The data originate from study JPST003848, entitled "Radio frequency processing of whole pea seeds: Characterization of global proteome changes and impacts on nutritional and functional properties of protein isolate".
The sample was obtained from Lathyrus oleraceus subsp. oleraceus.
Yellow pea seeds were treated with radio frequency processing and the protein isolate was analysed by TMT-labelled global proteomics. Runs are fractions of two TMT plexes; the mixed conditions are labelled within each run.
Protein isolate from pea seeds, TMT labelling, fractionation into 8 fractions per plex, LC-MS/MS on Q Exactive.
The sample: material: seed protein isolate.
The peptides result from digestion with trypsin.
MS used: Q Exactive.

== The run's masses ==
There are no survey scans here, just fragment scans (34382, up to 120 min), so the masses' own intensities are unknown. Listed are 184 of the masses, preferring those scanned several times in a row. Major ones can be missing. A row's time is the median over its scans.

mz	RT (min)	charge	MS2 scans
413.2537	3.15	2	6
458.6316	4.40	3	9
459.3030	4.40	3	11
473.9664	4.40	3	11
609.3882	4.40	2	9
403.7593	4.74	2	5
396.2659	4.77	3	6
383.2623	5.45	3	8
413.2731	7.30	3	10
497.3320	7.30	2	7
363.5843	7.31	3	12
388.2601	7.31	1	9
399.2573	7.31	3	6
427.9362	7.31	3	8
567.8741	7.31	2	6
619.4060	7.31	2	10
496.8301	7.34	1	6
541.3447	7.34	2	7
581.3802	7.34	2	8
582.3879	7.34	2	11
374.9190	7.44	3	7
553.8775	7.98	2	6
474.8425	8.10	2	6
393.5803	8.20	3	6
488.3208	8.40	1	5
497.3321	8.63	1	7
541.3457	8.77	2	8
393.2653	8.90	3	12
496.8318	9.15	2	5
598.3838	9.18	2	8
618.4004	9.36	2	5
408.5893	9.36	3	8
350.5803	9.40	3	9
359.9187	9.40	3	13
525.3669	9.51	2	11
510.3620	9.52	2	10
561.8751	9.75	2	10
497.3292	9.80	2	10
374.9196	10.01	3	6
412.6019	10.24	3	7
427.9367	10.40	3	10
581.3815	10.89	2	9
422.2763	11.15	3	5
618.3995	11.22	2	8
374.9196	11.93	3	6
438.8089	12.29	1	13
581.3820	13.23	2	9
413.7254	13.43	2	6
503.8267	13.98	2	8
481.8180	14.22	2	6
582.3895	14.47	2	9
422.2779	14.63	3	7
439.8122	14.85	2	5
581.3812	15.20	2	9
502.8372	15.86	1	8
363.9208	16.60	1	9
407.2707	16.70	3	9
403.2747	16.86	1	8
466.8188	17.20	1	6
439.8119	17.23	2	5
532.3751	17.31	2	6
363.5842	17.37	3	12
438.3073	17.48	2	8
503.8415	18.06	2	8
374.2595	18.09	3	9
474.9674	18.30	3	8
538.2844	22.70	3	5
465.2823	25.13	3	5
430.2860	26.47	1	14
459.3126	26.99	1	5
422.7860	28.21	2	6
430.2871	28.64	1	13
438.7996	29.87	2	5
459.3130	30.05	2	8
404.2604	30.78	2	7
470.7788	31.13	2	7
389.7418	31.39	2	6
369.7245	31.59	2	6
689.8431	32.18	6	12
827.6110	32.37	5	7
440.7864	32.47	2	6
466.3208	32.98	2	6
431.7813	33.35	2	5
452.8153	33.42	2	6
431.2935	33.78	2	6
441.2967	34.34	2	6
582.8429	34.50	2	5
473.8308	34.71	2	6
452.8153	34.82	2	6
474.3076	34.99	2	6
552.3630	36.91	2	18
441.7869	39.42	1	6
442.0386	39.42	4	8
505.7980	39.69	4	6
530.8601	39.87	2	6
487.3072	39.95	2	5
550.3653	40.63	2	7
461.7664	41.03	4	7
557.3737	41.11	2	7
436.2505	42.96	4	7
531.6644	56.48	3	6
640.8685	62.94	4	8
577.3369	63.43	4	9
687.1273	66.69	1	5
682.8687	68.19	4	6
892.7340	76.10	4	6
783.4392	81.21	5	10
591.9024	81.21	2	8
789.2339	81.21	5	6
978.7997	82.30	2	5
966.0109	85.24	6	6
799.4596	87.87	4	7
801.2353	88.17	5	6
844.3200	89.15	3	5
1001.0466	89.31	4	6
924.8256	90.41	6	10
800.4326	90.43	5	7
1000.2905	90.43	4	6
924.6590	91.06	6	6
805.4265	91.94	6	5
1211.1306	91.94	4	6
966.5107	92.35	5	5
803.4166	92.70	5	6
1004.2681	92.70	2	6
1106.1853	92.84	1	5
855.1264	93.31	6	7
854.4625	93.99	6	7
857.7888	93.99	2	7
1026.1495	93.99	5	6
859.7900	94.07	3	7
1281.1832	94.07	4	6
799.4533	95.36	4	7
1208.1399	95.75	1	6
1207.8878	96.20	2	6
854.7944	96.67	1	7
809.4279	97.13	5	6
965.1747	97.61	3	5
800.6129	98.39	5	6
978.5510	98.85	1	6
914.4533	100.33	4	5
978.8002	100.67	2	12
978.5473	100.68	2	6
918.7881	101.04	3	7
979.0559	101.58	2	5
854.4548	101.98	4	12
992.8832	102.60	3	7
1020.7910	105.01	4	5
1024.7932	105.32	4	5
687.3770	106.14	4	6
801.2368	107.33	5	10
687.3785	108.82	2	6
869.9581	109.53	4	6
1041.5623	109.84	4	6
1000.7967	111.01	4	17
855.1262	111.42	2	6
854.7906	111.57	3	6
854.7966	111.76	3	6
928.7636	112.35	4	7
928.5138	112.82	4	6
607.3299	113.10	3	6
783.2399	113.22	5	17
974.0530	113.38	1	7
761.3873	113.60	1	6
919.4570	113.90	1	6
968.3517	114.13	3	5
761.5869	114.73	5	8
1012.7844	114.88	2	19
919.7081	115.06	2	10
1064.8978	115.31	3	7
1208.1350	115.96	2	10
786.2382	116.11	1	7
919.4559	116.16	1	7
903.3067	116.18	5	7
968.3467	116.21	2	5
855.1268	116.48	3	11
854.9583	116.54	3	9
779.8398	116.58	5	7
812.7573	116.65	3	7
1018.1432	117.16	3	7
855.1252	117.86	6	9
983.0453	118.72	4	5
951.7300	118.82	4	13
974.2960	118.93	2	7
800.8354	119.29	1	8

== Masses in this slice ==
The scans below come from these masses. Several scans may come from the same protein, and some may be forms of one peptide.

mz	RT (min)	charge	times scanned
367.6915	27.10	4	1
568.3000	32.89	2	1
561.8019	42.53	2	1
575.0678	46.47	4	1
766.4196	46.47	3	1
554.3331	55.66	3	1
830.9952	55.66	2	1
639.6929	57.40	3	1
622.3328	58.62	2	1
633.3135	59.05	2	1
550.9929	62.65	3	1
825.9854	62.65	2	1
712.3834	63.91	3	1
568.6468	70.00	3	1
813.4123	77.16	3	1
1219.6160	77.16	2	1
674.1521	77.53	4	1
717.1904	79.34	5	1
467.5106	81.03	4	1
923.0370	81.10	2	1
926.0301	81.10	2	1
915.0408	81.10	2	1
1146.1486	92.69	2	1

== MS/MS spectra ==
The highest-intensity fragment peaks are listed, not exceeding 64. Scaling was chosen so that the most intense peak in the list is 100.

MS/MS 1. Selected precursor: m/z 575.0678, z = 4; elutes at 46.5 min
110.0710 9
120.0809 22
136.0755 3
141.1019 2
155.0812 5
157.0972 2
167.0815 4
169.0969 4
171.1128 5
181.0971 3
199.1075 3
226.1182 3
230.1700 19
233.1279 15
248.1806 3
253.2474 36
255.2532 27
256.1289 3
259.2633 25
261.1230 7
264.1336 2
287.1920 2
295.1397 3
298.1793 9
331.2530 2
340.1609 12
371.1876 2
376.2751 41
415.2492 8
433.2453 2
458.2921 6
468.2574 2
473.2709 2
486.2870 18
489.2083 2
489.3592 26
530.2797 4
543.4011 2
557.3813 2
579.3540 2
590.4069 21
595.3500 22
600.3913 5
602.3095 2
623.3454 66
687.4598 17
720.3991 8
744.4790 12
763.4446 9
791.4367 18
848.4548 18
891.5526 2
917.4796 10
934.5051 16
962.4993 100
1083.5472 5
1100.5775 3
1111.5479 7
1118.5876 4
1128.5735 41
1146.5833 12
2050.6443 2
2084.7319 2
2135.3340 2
Best match: [+229.1629]-GQAHPAGNPSPYFGPTLK[+229.1629]
P(correct): 99%
Marked peaks: 110.0710 H immonium, 120.0809 F immonium, 136.0755 Y immonium, 141.1019 int PA-28, 155.0812 int GP, 169.0969 int PA, 171.1128 int PT-28, 181.0971 int PT-18, 199.1075 int PT, 226.1182 int PAG, 230.1700 cleaved tag, 233.1279 int PY-28, 256.1289 int GPT, 261.1230 int PY, 287.1920 b1, 340.1609 int PAGN, 376.2751 y1, 415.2492 b2, 458.2921 a3, 486.2870 b3, 489.3592 y2, 530.2797 b9^2, 590.4069 y3, 595.3500 a4, 623.3454 b4, 687.4598 y4, 720.3991 b5, 744.4790 y5, 763.4446 a6, 791.4367 b6, 848.4548 b7, 891.5526 y6, 934.5051 a8, 962.4993 b8, 1118.5876 a10, 1128.5735 b10-18, 1146.5833 b10

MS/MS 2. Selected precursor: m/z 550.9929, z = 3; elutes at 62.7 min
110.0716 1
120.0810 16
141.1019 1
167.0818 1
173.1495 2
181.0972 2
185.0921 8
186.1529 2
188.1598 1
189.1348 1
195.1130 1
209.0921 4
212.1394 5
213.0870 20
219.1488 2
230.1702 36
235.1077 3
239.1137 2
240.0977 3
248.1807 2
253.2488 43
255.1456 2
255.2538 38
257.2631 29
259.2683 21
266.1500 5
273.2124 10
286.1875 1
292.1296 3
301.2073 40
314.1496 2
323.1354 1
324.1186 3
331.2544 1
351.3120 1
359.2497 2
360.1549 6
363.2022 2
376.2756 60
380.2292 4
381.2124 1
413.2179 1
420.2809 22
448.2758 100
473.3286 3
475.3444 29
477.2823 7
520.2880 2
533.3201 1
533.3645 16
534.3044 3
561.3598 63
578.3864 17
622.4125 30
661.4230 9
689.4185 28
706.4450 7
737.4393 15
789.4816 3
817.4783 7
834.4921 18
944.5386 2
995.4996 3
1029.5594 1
Best match: [+229.1629]-AFLQQPDFVK[+229.1629]
P(correct): 99%
Marked peaks: 120.0810 F immonium, 185.0921 int PD-28, 213.0870 int PD, 230.1702 cleaved tag, 273.2124 a1, 301.2073 b1, 359.2497 y1-17, 360.1549 int PDF, 376.2756 y1, 420.2809 a2, 448.2758 b2, 475.3444 y2, 533.3645 a3, 561.3598 b3, 622.4125 y3, 661.4230 a4, 689.4185 b4, 737.4393 y4, 789.4816 a5, 817.4783 b5, 834.4921 y5, 944.5386 y6-18, 1029.5594 b7

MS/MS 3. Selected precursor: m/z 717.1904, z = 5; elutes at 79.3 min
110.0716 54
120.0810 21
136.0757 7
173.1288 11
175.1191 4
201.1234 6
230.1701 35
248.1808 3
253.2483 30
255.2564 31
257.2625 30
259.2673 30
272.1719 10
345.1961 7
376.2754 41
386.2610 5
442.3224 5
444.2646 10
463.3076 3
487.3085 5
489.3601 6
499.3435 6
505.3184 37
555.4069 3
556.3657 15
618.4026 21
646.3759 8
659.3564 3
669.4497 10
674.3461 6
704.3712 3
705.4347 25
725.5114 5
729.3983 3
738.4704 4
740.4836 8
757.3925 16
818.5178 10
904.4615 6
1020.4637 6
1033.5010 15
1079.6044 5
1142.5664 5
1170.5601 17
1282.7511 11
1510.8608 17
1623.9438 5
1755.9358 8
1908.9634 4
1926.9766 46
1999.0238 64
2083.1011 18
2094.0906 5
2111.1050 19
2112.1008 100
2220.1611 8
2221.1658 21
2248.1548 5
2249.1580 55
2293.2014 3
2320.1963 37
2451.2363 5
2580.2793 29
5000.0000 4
Best match: [+229.1629]-DVPSEFEHVEK[+229.1629]GDALHAMELALSLEK[+229.1629]
P(correct): 99%
Marked peaks: 110.0716 H immonium, 120.0810 F immonium, 173.1288 int LS-28, 201.1234 int LS, 230.1701 cleaved tag, 345.1961 b1, 376.2754 y1, 444.2646 b2, 487.3085 y2-18, 505.3184 y2, 618.4026 y3, 659.3564 int EK[+229.1629]GD, 705.4347 y4, 729.3983 a5, 757.3925 b5, 818.5178 y5, 904.4615 b6, 1033.5010 b7, 1142.5664 a8, 1170.5601 b8, 1755.9358 b11, 1999.0238 b14, 2094.0906 b15-18, 2112.1008 b15, 2221.1658 a16, 2249.1580 b16, 2320.1963 b17, 2451.2363 b18, 2580.2793 b19

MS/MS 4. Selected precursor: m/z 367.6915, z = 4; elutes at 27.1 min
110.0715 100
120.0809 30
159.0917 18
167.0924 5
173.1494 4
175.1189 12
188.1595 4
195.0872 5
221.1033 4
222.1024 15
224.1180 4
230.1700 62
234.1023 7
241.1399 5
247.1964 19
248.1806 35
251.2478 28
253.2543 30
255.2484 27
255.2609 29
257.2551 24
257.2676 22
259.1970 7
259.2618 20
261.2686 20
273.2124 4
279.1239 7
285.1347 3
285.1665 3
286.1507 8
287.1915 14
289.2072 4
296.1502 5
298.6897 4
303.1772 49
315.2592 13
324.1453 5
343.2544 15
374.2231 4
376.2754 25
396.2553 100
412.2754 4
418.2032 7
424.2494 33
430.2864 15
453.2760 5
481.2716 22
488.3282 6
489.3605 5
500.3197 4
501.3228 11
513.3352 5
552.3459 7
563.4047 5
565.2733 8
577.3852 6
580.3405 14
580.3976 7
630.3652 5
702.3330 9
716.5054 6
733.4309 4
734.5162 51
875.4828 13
Best match: [+229.1629]-GHGVWHFDQR
P(correct): 99%
Marked peaks: 110.0715 H immonium, 120.0809 F immonium, 159.0917 W immonium, 167.0924 int HG-28, 175.1189 y1, 195.0872 int HG, 230.1700 cleaved tag, 241.1399 b3^2, 259.1970 a1, 285.1347 int HF, 285.1665 y2-18, 286.1507 y2-17, 287.1915 b1, 296.1502 int WH-28, 303.1772 y2, 324.1453 int WH, 396.2553 a2, 418.2032 y3, 424.2494 b2, 453.2760 a3, 481.2716 b3, 552.3459 a4, 565.2733 y4, 580.3405 b4, 702.3330 y5

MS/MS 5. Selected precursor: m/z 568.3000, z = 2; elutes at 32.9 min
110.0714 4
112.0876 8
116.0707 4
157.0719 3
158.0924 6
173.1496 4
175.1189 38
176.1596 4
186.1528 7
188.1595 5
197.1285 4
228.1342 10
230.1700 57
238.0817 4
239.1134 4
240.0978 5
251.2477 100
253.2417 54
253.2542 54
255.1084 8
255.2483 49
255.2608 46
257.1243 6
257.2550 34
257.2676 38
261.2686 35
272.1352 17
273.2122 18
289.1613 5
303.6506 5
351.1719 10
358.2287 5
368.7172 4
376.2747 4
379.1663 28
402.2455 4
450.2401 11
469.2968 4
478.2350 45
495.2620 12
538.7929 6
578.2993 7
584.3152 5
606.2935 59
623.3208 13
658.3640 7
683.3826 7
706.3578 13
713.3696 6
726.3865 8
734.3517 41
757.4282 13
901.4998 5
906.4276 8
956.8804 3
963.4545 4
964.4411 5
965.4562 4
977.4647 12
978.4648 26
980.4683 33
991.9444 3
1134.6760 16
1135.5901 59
Best match: [+229.1629]-C[+45.9877]VQQINR
P(correct): 90%
Marked peaks: 112.0876 R-17 immonium, 158.0924 y1-17, 175.1189 y1, 230.1700 cleaved tag, 272.1352 y2-17, 289.1613 y2, 351.1719 a1, 379.1663 b1, 402.2455 y3, 450.2401 a2, 478.2350 b2, 578.2993 a3, 606.2935 b3, 658.3640 y5, 706.3578 a4, 734.3517 b4, 757.4282 y6, 1135.5901 p

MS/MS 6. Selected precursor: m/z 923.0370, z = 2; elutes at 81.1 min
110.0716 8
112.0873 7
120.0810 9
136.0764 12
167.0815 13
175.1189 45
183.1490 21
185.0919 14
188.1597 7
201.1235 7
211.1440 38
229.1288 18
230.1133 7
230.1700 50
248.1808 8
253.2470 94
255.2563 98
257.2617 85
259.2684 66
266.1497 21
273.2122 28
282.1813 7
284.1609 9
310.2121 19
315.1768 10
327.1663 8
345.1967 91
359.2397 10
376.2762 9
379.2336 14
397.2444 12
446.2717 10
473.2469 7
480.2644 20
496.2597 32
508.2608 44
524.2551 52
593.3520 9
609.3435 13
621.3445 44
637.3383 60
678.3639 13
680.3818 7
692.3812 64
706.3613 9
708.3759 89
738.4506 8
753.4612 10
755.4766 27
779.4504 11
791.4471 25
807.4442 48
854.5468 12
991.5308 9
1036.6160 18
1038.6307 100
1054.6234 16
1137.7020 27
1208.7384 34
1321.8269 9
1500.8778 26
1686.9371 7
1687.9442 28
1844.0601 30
Best match: no confident match

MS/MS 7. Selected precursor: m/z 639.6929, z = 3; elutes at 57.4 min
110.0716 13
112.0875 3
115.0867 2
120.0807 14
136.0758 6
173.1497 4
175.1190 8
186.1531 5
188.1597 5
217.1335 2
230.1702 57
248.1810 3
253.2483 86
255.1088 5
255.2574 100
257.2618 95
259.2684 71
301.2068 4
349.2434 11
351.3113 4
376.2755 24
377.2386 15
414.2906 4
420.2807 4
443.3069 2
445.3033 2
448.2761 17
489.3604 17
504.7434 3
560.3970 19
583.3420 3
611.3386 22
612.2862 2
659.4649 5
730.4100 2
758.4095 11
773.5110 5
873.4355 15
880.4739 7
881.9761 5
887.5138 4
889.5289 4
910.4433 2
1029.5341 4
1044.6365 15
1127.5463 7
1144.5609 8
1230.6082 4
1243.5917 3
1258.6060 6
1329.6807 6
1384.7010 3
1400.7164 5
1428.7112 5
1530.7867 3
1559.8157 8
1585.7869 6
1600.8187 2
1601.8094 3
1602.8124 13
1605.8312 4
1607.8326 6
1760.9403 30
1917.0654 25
Best match: [+229.1629]-FAYFDRDNVALK[+229.1629]
P(correct): 99%
Marked peaks: 112.0875 R-17 immonium, 120.0807 F immonium, 136.0758 Y immonium, 230.1702 cleaved tag, 349.2434 a1, 376.2755 y1, 377.2386 b1, 420.2807 a2, 448.2761 b2, 489.3604 y2, 560.3970 y3, 583.3420 a3, 611.3386 b3, 659.4649 y4, 730.4100 a4, 758.4095 b4, 773.5110 y5, 873.4355 b5, 1029.5341 b6, 1044.6365 y7, 1127.5463 b7-17, 1144.5609 b7, 1230.6082 a8, 1258.6060 b8, 1400.7164 a10, 1428.7112 b10, 1917.0654 p

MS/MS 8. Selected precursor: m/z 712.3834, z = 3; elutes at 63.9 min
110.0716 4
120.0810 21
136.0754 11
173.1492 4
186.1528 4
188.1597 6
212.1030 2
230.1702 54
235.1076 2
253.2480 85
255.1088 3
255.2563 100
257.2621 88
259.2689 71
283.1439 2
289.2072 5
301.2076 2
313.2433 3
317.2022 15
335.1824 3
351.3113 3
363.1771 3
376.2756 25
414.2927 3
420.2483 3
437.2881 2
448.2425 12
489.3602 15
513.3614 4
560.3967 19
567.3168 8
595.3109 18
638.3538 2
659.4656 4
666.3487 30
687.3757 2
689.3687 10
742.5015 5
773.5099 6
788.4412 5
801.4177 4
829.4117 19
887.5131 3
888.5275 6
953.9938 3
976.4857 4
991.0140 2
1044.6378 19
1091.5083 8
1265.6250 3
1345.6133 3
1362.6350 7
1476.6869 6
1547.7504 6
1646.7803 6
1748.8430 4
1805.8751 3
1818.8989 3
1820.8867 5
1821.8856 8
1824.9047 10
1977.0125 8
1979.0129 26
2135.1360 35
Compared with scan 7, the neutral mass is about 218.07 Da heavier. Shared peaks include that scan's y1, y2, y3, y4, y5 and y7. Moved by the same mass: scan 7's b1 to 595.3109 (b3 here), b2 to 666.3487 (b4 here), b3 to 829.4117 (b5 here), b4 to 976.4857 (b6 here), b5 to 1091.5083 (b7 here).
Best match: [+229.1629]-SMFAYFDRDNVALK[+229.1629]
P(correct): 99%
Marked peaks: 120.0810 F immonium, 136.0754 Y immonium, 230.1702 cleaved tag, 289.2072 a1, 317.2022 b1, 376.2756 y1, 420.2483 a2, 448.2425 b2, 489.3602 y2, 560.3967 y3, 567.3168 a3, 595.3109 b3, 638.3538 a4, 659.4656 y4, 666.3487 b4, 773.5099 y5, 801.4177 a5, 829.4117 b5, 888.5275 y6, 976.4857 b6, 1044.6378 y7, 1091.5083 b7, 1345.6133 b9-17, 1362.6350 b9, 1476.6869 b10, 1646.7803 b12, 2135.1360 p

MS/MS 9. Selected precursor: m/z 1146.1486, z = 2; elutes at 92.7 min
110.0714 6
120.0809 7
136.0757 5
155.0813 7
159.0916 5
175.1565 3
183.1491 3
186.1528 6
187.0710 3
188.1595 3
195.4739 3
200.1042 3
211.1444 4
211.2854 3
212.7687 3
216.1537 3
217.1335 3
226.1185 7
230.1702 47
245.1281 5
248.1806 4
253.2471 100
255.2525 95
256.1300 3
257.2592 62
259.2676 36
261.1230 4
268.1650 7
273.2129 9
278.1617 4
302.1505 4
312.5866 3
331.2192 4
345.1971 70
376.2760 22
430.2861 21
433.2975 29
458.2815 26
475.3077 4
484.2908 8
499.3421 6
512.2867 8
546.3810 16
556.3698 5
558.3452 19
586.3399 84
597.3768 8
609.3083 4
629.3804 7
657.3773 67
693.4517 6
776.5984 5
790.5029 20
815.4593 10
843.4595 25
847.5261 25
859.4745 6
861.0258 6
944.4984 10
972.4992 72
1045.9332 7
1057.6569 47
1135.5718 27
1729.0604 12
Best match: [+229.1629]-DIQAWEYVPLGPFLGK[+229.1629]
P(correct): 99%
Marked peaks: 120.0809 F immonium, 136.0757 Y immonium, 155.0813 int GP, 159.0916 W immonium, 183.1491 int PL-28, 200.1042 int QA, 211.1444 int PL, 217.1335 int PF-28, 230.1702 cleaved tag, 245.1281 int PF, 268.1650 int PLG, 302.1505 int GPF, 345.1971 b1, 376.2760 y1, 430.2861 a2, 433.2975 y2, 458.2815 b2, 512.2867 int PLGPF, 546.3810 y3, 558.3452 a3, 586.3399 b3, 629.3804 a4, 657.3773 b4, 693.4517 y4, 790.5029 y5, 815.4593 a5, 843.4595 b5, 847.5261 y6, 944.4984 a6, 972.4992 b6, 1057.6569 y8, 1135.5718 b7

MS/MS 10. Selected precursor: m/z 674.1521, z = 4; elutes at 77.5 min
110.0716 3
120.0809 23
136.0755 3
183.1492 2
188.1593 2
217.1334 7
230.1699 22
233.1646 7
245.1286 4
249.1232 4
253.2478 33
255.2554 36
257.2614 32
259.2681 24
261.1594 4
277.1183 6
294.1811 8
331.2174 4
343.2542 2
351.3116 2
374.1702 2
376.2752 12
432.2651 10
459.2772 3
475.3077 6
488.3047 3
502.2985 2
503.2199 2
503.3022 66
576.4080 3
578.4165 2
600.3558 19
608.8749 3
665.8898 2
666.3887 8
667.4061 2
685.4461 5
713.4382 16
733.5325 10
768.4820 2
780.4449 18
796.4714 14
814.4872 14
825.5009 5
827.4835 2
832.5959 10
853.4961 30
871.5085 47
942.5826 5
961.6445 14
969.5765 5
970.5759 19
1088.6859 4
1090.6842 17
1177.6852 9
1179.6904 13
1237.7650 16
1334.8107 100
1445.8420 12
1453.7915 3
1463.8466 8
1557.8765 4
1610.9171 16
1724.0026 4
Best match: [+229.1629]-TTAPLTGVIFEPFEEVK[+229.1629]K[+229.1629]
P(correct): 99%
Marked peaks: 120.0809 F immonium, 217.1334 int PF-28, 230.1699 cleaved tag, 233.1646 int IF-28, 245.1286 int PF, 249.1232 int FE-28, 261.1594 int IF, 277.1183 int FE, 331.2174 b1, 374.1702 int FEP, 376.2752 y1, 432.2651 b2, 475.3077 a3, 503.3022 b3, 600.3558 b4, 685.4461 a5, 713.4382 b5, 733.5325 y2, 796.4714 b6-18, 814.4872 b6, 832.5959 y3, 853.4961 b7-18, 871.5085 b7, 942.5826 a8, 961.6445 y4, 970.5759 b8, 1090.6842 y5, 1237.7650 y6, 1334.8107 y7, 1445.8420 y8-18, 1463.8466 y8, 1610.9171 y9, 1724.0026 y10

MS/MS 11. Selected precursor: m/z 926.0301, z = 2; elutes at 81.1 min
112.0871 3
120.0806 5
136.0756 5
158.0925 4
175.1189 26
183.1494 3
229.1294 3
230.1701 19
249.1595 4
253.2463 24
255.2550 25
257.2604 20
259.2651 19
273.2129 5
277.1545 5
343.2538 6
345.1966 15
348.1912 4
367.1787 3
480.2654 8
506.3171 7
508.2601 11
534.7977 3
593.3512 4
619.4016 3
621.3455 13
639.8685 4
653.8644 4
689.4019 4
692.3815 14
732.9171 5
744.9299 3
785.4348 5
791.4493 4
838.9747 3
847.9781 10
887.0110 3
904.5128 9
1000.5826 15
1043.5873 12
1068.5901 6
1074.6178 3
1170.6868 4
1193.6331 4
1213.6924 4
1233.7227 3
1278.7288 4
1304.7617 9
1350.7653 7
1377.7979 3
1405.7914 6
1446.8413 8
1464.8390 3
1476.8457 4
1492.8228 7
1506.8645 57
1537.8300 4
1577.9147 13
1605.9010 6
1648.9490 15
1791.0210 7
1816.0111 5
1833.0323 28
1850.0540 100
Best match: no reliable match

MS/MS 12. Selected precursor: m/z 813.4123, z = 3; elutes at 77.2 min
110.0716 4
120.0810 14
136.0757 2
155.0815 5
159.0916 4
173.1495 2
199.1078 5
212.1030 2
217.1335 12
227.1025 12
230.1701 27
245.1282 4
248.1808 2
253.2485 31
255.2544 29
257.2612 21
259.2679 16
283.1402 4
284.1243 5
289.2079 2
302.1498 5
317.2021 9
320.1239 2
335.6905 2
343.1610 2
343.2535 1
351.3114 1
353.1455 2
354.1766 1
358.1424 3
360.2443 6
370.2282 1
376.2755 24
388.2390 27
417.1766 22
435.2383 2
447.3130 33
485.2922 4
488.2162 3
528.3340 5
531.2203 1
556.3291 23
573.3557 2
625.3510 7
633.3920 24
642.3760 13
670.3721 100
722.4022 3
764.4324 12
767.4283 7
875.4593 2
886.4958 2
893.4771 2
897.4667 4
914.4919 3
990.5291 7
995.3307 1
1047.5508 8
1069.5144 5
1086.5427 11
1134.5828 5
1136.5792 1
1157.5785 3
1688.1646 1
Best match: [+229.1629]-SAPANPFGDAFSGPEMWAK[+229.1629]
P(correct): 99%
Marked peaks: 120.0810 F immonium, 155.0815 int GP, 159.0916 W immonium, 199.1078 int PE-28, 212.1030 int NP, 217.1335 int PF-28, 227.1025 int PE, 230.1701 cleaved tag, 245.1282 int PF, 283.1402 int PAN, 284.1243 int GPE, 289.2079 a1, 302.1498 int PFG, 317.2021 b1, 320.1239 int FGD, 354.1766 int APAN, 358.1424 int PEM, 360.2443 a2, 370.2282 b2-18, 376.2755 y1, 388.2390 b2, 417.1766 int PFGD, 447.3130 y2, 485.2922 b3, 488.2162 int PFGDA, 528.3340 a4, 556.3291 b4, 633.3920 y3, 642.3760 a5, 670.3721 b5, 764.4324 y4, 767.4283 b6, 875.4593 y5-18, 886.4958 a7, 893.4771 y5, 897.4667 b7-17, 914.4919 b7, 990.5291 y6, 1047.5508 y7, 1069.5144 b9-17, 1086.5427 b9, 1134.5828 y8, 1157.5785 b10

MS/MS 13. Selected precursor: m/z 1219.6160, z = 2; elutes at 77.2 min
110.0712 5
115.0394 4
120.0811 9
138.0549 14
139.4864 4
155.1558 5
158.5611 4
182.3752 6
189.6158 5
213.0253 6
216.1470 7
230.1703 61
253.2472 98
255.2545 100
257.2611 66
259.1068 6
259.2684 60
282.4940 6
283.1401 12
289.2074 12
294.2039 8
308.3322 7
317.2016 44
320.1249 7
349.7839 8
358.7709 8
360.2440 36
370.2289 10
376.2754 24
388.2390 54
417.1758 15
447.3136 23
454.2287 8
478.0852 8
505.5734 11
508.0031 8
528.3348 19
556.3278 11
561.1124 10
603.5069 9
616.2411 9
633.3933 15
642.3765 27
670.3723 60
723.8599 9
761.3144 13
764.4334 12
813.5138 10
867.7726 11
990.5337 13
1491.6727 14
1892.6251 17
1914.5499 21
The same neutral mass as scan 12, in a different charge state and at about the same time. Shared peaks include that scan's b2, b4, b5, y1, y2, y3, y4 and y6.
Best match: [+229.1629]-SAPANPFGDAFSGPEMWAK[+229.1629]
P(correct): 99%
Marked peaks: 120.0811 F immonium, 230.1703 cleaved tag, 283.1401 int PAN, 289.2074 a1, 317.2016 b1, 320.1249 int FGD, 360.2440 a2, 370.2289 b2-18, 376.2754 y1, 388.2390 b2, 417.1758 int PFGD, 447.3136 y2, 528.3348 a4, 556.3278 b4, 633.3933 y3, 642.3765 a5, 670.3723 b5, 764.4334 y4, 990.5337 y6

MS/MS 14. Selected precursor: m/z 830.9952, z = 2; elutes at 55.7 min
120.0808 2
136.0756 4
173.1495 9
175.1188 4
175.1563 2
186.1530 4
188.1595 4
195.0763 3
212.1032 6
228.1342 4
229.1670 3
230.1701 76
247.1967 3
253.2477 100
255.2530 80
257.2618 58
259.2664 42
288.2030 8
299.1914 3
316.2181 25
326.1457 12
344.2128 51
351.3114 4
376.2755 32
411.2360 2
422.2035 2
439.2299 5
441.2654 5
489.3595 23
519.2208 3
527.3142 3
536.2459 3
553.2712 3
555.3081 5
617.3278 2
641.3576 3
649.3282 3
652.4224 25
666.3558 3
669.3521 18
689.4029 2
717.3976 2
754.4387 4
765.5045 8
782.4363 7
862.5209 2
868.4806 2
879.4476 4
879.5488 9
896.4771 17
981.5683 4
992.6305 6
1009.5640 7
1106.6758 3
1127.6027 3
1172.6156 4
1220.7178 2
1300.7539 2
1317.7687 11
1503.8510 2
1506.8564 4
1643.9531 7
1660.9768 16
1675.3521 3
Best match: [+229.1629]-NPNNLNLYLK[+229.1629]
P(correct): 99%
Marked peaks: 136.0756 Y immonium, 230.1701 cleaved tag, 316.2181 a1, 326.1457 int PNN, 344.2128 b1, 376.2755 y1, 439.2299 int PNNL, 441.2654 b2, 489.3595 y2, 527.3142 a3, 553.2712 int PNNLN, 555.3081 b3, 641.3576 a4, 652.4224 y3, 666.3558 int PNNLNL, 669.3521 b4, 754.4387 a5, 765.5045 y4, 782.4363 b5, 862.5209 y5-17, 868.4806 a6, 879.4476 b6-17, 879.5488 y5, 896.4771 b6, 981.5683 a7, 992.6305 y6, 1009.5640 b7, 1106.6758 y7, 1172.6156 b8, 1220.7178 y8, 1300.7539 y9-17, 1317.7687 y9, 1660.9768 p

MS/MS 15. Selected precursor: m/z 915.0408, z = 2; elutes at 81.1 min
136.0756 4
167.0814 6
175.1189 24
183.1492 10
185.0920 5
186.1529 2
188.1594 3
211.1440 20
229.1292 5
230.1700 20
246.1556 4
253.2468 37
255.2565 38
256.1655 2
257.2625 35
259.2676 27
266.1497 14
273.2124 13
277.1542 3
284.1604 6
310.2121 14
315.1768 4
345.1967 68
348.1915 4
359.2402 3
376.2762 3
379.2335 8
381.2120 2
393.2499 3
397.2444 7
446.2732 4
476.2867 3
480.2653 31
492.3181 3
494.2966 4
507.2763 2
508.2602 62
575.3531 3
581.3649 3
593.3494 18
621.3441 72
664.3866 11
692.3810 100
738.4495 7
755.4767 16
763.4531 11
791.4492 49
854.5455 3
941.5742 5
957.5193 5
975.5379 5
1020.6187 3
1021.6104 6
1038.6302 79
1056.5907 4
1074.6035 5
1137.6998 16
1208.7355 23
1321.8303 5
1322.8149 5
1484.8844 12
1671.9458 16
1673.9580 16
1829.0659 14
Best match: [+229.1629]-DYLAVPSVPLVSLAR
P(correct): 99%
Marked peaks: 136.0756 Y immonium, 167.0814 int PS-18, 175.1189 y1, 183.1492 int PL-28, 185.0920 int PS, 211.1440 int PL, 229.1292 y2-17, 230.1700 cleaved tag, 246.1556 y2, 266.1497 int VPS-18, 277.1542 int YL, 284.1604 int VPS, 310.2121 int VPL, 345.1967 b1, 348.1915 int YLA, 359.2402 y3, 381.2120 int PSVP, 397.2444 int SVPL, 446.2732 y4, 480.2653 a2, 494.2966 int PSVPL, 508.2602 b2, 581.3649 int PLVSLA, 593.3494 a3, 621.3441 b3, 664.3866 a4, 692.3810 b4, 738.4495 y7-17, 755.4767 y7, 763.4531 a5, 791.4492 b5, 854.5455 y8, 941.5742 y9, 957.5193 b7-18, 975.5379 b7, 1020.6187 y10-18, 1021.6104 y10-17, 1038.6302 y10, 1056.5907 b8-18, 1074.6035 b8, 1137.6998 y11, 1208.7355 y12, 1321.8303 y13, 1484.8844 y14, 1829.0659 p

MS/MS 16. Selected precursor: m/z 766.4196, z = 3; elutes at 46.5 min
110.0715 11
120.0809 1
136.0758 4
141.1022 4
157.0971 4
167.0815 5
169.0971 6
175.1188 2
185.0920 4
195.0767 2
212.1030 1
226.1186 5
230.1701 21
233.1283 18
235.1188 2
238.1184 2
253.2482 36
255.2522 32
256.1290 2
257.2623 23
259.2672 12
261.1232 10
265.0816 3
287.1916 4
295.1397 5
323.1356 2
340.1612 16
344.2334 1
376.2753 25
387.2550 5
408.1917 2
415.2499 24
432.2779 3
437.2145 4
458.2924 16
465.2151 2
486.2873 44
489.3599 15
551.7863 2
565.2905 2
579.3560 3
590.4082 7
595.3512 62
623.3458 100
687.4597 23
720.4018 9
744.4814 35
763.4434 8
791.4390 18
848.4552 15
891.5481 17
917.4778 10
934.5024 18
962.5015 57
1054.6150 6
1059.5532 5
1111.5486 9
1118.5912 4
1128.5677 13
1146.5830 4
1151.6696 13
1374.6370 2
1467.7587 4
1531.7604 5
The same neutral mass as scan 1, at another charge and at about the same time. Recurring here: scan 1's b8, b10, y1, y2, y3, y4, y5 and y6.
Best match: [+229.1629]-GQAHPAGNPSPYFGPTLK[+229.1629]
P(correct): 99%
Marked peaks: 110.0715 H immonium, 120.0809 F immonium, 136.0758 Y immonium, 141.1022 int PA-28, 157.0971 int PS-28, 167.0815 int PS-18, 169.0971 int PA, 185.0920 int PS, 212.1030 int NP, 226.1186 int PAG, 230.1701 cleaved tag, 233.1283 int PY-28, 235.1188 int HP, 238.1184 int GPT-18, 256.1290 int GPT, 261.1232 int PY, 287.1916 b1, 340.1612 int PAGN, 344.2334 y4^2, 376.2753 y1, 387.2550 a2, 408.1917 int PYF, 415.2499 b2, 437.2145 int PAGNP, 458.2924 a3, 465.2151 int PYFG, 486.2873 b3, 489.3599 y2, 590.4082 y3, 595.3512 a4, 623.3458 b4, 687.4597 y4, 720.4018 b5, 744.4814 y5, 763.4434 a6, 791.4390 b6, 848.4552 b7, 891.5481 y6, 934.5024 a8, 962.5015 b8, 1054.6150 y7, 1059.5532 b9, 1118.5912 a10, 1128.5677 b10-18, 1146.5830 b10, 1151.6696 y8

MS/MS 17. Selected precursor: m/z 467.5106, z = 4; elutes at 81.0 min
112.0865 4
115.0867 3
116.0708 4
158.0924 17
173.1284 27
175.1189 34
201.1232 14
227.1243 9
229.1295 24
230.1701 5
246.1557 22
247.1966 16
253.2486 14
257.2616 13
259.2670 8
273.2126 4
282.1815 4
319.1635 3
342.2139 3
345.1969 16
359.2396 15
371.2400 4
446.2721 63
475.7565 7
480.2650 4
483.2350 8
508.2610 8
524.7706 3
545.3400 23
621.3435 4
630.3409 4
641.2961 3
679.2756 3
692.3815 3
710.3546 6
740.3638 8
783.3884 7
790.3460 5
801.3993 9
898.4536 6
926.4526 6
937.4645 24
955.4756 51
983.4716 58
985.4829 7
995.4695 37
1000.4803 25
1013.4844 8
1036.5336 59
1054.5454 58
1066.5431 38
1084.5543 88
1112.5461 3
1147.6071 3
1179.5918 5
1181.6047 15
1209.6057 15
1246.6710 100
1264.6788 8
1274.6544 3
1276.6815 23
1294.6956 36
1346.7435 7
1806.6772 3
Best match: unknown

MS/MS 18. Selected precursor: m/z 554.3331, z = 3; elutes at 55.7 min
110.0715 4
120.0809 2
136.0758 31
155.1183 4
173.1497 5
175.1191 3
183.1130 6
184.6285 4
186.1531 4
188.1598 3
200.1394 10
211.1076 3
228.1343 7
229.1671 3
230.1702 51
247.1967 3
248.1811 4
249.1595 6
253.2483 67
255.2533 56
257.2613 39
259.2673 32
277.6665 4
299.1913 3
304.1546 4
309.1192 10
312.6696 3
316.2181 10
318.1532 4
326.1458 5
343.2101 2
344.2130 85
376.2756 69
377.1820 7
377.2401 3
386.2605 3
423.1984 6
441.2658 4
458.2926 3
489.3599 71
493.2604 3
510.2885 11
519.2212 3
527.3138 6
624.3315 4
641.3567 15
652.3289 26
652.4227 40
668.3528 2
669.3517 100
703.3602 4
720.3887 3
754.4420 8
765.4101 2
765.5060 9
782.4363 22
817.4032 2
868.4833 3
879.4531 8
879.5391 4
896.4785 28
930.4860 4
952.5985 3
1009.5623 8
Same neutral mass as scan 14, at another charge and at about the same time. Shared peaks include that scan's b4, b5, b6, b7, y1, y2, y3 and y4.
Best match: [+229.1629]-NPNNLNLYLK[+229.1629]
P(correct): 99%
Marked peaks: 136.0758 Y immonium, 200.1394 int NL-28, 228.1343 int NL, 230.1702 cleaved tag, 316.2181 a1, 326.1458 int PNN, 344.2130 b1, 376.2756 y1, 441.2658 b2, 489.3599 y2, 527.3138 a3, 641.3567 a4, 652.3289 b4-17, 652.4227 y3, 669.3517 b4, 754.4420 a5, 765.4101 b5-17, 765.5060 y4, 782.4363 b5, 868.4833 a6, 879.4531 b6-17, 896.4785 b6, 1009.5623 b7

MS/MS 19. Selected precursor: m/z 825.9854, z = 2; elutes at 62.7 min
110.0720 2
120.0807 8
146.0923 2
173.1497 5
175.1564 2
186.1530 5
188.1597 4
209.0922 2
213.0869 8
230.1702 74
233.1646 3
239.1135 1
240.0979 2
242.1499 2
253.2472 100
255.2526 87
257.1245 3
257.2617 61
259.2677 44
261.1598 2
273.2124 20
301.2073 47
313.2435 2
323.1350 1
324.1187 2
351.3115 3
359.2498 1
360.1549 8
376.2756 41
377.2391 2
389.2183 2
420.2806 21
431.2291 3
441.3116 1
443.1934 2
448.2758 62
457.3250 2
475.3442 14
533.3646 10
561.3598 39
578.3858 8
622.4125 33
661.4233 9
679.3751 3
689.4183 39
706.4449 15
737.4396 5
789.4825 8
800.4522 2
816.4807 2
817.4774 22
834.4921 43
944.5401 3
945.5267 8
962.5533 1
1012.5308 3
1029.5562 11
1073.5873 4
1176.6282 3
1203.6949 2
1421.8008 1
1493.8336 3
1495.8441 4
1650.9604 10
The same neutral mass as scan 2, in a different charge state and at about the same time. The peaks in common include scan 2's b4, b5, b7, y1, y2, y3, y4 and y5.
Best match: [+229.1629]-AFLQQPDFVK[+229.1629]
P(correct): 99%
Marked peaks: 120.0807 F immonium, 213.0869 int PD, 230.1702 cleaved tag, 233.1646 int FL-28, 242.1499 int LQ, 257.1245 int QQ, 261.1598 int FL, 273.2124 a1, 301.2073 b1, 359.2498 y1-17, 360.1549 int PDF, 376.2756 y1, 389.2183 int FLQ, 420.2806 a2, 448.2758 b2, 475.3442 y2, 533.3646 a3, 561.3598 b3, 622.4125 y3, 661.4233 a4, 689.4183 b4, 737.4396 y4, 789.4825 a5, 800.4522 b5-17, 816.4807 y5-18, 817.4774 b5, 834.4921 y5, 944.5401 y6-18, 945.5267 y6-17, 962.5533 y6, 1012.5308 b7-17, 1029.5562 b7, 1073.5873 y7-17, 1176.6282 b8, 1203.6949 y8, 1650.9604 p

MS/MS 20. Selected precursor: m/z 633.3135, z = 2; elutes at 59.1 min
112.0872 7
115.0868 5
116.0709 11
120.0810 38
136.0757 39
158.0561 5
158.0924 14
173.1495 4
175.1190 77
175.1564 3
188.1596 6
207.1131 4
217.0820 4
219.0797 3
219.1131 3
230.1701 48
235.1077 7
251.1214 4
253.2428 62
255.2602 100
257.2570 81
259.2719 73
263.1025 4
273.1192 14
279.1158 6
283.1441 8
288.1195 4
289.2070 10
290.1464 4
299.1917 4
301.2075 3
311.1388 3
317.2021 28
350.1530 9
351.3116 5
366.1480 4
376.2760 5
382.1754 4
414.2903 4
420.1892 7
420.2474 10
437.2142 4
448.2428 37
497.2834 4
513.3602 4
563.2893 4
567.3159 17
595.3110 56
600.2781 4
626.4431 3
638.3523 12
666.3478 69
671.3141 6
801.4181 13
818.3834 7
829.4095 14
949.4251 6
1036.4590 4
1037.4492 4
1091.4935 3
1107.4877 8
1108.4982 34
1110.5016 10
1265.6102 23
Compared with scan 8, this peptide measures about 869.52 Da lighter. Shared peaks include that scan's b1, b2, b3, b4 and b5. Moved by the same mass: that scan's y7 to 175.1190 (y1 here).
Best match: [+229.1629]-SMFAYFDR
P(correct): 99%
Marked peaks: 112.0872 R-17 immonium, 120.0810 F immonium, 136.0757 Y immonium, 158.0924 y1-17, 175.1190 y1, 207.1131 int AY-28, 219.1131 int FA, 230.1701 cleaved tag, 235.1077 int AY, 251.1214 int MF-28, 263.1025 int FD, 273.1192 y2-17, 279.1158 int MF, 283.1441 int YF-28, 289.2070 a1, 290.1464 y2, 311.1388 int YF, 317.2021 b1, 350.1530 int MFA, 382.1754 int FAY, 420.1892 y3-17, 420.2474 a2, 437.2142 y3, 448.2428 b2, 567.3159 a3, 595.3110 b3, 600.2781 y4, 638.3523 a4, 666.3478 b4, 671.3141 y5, 801.4181 a5, 818.3834 y6, 829.4095 b5, 949.4251 y7, 1265.6102 p

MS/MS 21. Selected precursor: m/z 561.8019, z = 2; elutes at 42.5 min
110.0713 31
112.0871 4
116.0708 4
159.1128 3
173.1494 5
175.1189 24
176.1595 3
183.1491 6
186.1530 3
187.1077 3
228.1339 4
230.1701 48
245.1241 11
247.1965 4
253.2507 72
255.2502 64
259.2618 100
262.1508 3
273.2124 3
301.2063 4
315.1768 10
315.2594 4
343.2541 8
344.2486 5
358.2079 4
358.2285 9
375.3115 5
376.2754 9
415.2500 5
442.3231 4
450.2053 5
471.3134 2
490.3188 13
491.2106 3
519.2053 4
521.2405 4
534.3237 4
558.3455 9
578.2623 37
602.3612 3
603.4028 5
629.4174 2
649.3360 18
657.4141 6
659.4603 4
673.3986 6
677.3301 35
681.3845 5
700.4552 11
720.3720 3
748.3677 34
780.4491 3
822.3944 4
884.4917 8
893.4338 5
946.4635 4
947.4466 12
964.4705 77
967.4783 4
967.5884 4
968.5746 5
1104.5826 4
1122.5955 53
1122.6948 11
Best match: [+229.1629]-AC[+45.9877]AGVASLR
P(correct): 80%
Competing matches: [+229.1629]-AC[+45.9877]AGVALSR (confidence 5%)
These differ by one swap of neighbours.
Marked peaks (first sequence): 112.0871 R-17 immonium, 175.1189 y1, 230.1701 cleaved tag, 273.2124 a1, 301.2063 b1, 358.2079 y3-17, 450.2053 b2, 521.2405 b3, 578.2623 b4, 602.3612 y6, 649.3360 a5, 673.3986 y7, 677.3301 b5, 720.3720 a6, 748.3677 b6, 822.3944 y8, 1122.5955 p

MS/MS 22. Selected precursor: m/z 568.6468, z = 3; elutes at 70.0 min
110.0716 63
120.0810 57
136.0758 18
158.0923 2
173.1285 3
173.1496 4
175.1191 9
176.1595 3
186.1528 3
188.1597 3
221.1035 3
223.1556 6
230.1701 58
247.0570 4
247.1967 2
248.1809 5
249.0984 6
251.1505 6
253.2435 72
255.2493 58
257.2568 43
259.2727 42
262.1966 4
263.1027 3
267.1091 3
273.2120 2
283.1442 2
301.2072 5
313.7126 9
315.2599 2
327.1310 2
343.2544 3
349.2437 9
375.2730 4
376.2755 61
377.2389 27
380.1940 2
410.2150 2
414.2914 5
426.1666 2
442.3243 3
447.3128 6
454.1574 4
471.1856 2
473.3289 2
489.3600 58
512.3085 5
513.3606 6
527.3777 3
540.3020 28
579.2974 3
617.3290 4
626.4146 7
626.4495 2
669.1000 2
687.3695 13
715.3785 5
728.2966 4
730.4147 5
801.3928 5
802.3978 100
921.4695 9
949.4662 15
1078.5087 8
Best match: [+229.1629]-FYFDFEHLK[+229.1629]
P(correct): 99%
Marked peaks: 110.0716 H immonium, 120.0810 F immonium, 136.0758 Y immonium, 223.1556 int HL-28, 230.1701 cleaved tag, 249.0984 int EH-18, 251.1505 int HL, 263.1027 int FD, 267.1091 int EH, 313.7126 y3^2, 349.2437 a1, 376.2755 y1, 377.2389 b1, 380.1940 int EHL, 426.1666 int YFD, 489.3600 y2, 512.3085 a2, 540.3020 b2, 626.4146 y3, 687.3695 b3, 802.3978 b4, 921.4695 a5, 949.4662 b5, 1078.5087 b6

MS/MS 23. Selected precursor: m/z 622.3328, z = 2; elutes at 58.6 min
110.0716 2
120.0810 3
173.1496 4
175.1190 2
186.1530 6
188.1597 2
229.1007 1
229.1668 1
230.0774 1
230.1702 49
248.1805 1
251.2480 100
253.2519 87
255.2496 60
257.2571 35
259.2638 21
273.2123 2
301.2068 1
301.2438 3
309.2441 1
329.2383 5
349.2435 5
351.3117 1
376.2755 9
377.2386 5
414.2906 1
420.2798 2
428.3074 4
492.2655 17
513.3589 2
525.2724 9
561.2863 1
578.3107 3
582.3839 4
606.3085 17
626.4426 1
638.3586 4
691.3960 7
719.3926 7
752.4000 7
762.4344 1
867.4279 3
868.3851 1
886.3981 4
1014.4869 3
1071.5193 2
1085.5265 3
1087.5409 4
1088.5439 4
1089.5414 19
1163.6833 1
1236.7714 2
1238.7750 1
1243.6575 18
Best match: [+229.1629]-GGFDLC[+45.9877]K[+229.1629]
P(correct): 90%
Marked peaks: 120.0810 F immonium, 230.1702 cleaved tag, 376.2755 y1, 525.2724 y2, 578.3107 a4, 606.3085 b4, 638.3586 y3, 691.3960 a5, 719.3926 b5, 868.3851 b6, 1243.6575 p

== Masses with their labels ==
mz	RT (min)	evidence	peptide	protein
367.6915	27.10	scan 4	[+229.1629]-GHGVWHFDQR	Ferritin-1, chloroplastic (P19975)
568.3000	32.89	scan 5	[+229.1629]-C[+45.9877]VQQINR	Hsp70-Hsp90 organizing protein 2 (A0A9D4YIN8)
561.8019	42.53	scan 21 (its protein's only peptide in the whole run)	[+229.1629]-AC[+45.9877]AGVASLR (uncertain)	DYW domain-containing protein (A0A9D4W2A8), if the peptide is right (rests on one peptide)
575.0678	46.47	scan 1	[+229.1629]-GQAHPAGNPSPYFGPTLK[+229.1629]	Fumarylacetoacetase (A0A9D5BNZ5)
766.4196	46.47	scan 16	[+229.1629]-GQAHPAGNPSPYFGPTLK[+229.1629]	Fumarylacetoacetase (A0A9D5BNZ5)
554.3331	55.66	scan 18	[+229.1629]-NPNNLNLYLK[+229.1629]	Hsp70-Hsp90 organizing protein 2 (A0A9D4YIN8)
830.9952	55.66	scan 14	[+229.1629]-NPNNLNLYLK[+229.1629]	Hsp70-Hsp90 organizing protein 2 (A0A9D4YIN8)
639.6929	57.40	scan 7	[+229.1629]-FAYFDRDNVALK[+229.1629]	Ferritin-1, chloroplastic (P19975)
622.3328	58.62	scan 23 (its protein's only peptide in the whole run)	[+229.1629]-GGFDLC[+45.9877]K[+229.1629]	PFK (rests on one peptide)
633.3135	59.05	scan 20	[+229.1629]-SMFAYFDR	a variant or close relative of Ferritin-1, chloroplastic (P19975)
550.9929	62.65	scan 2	[+229.1629]-AFLQQPDFVK[+229.1629]	Hsp70-Hsp90 organizing protein 2 (A0A9D4YIN8)
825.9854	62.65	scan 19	[+229.1629]-AFLQQPDFVK[+229.1629]	Hsp70-Hsp90 organizing protein 2 (A0A9D4YIN8)
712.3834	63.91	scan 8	[+229.1629]-SMFAYFDRDNVALK[+229.1629]	a variant or close relative of Ferritin-1, chloroplastic (P19975)
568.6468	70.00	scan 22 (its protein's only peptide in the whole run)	[+229.1629]-FYFDFEHLK[+229.1629]	O-fucosyltransferase family protein (A0A9D5B4P4) (rests on one peptide)
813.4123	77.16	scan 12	[+229.1629]-SAPANPFGDAFSGPEMWAK[+229.1629]	Hsp70-Hsp90 organizing protein 2 (A0A9D4YIN8)
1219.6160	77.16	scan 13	[+229.1629]-SAPANPFGDAFSGPEMWAK[+229.1629]	Hsp70-Hsp90 organizing protein 2 (A0A9D4YIN8)
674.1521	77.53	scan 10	[+229.1629]-TTAPLTGVIFEPFEEVK[+229.1629]K[+229.1629]	Ferritin-1, chloroplastic (P19975)
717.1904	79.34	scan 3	[+229.1629]-DVPSEFEHVEK[+229.1629]GDALHAMELALSLEK[+229.1629]	a variant or close relative of Ferritin-1, chloroplastic (P19975)
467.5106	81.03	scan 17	unknown	-
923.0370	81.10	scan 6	unknown	-
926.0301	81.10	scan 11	unknown	-
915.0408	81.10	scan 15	[+229.1629]-DYLAVPSVPLVSLAR	Ferritin-1, chloroplastic (P19975)
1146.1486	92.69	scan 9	[+229.1629]-DIQAWEYVPLGPFLGK[+229.1629]	Fumarylacetoacetase (A0A9D5BNZ5)

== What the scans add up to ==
- Scans 1, 9 and 16: 2 peptides of Fumarylacetoacetase (KIW84_014811, A0A9D5BNZ5). These scans cover residues 183-200 and 243-258 of its 421 residues.
- Scans 2, 5, 12, 13, 14, 18 and 19: 4 peptides of Hsp70-Hsp90 organizing protein 2 (KIW84_025240, A0A9D4YIN8). These scans cover residues 126-144, 153-162, 170-179 and 502-508 of its 580 residues.
- Scans 3, 4, 7, 8, 10, 15 and 20: 7 peptides of Ferritin-1, chloroplastic (P19975) or of its close relatives.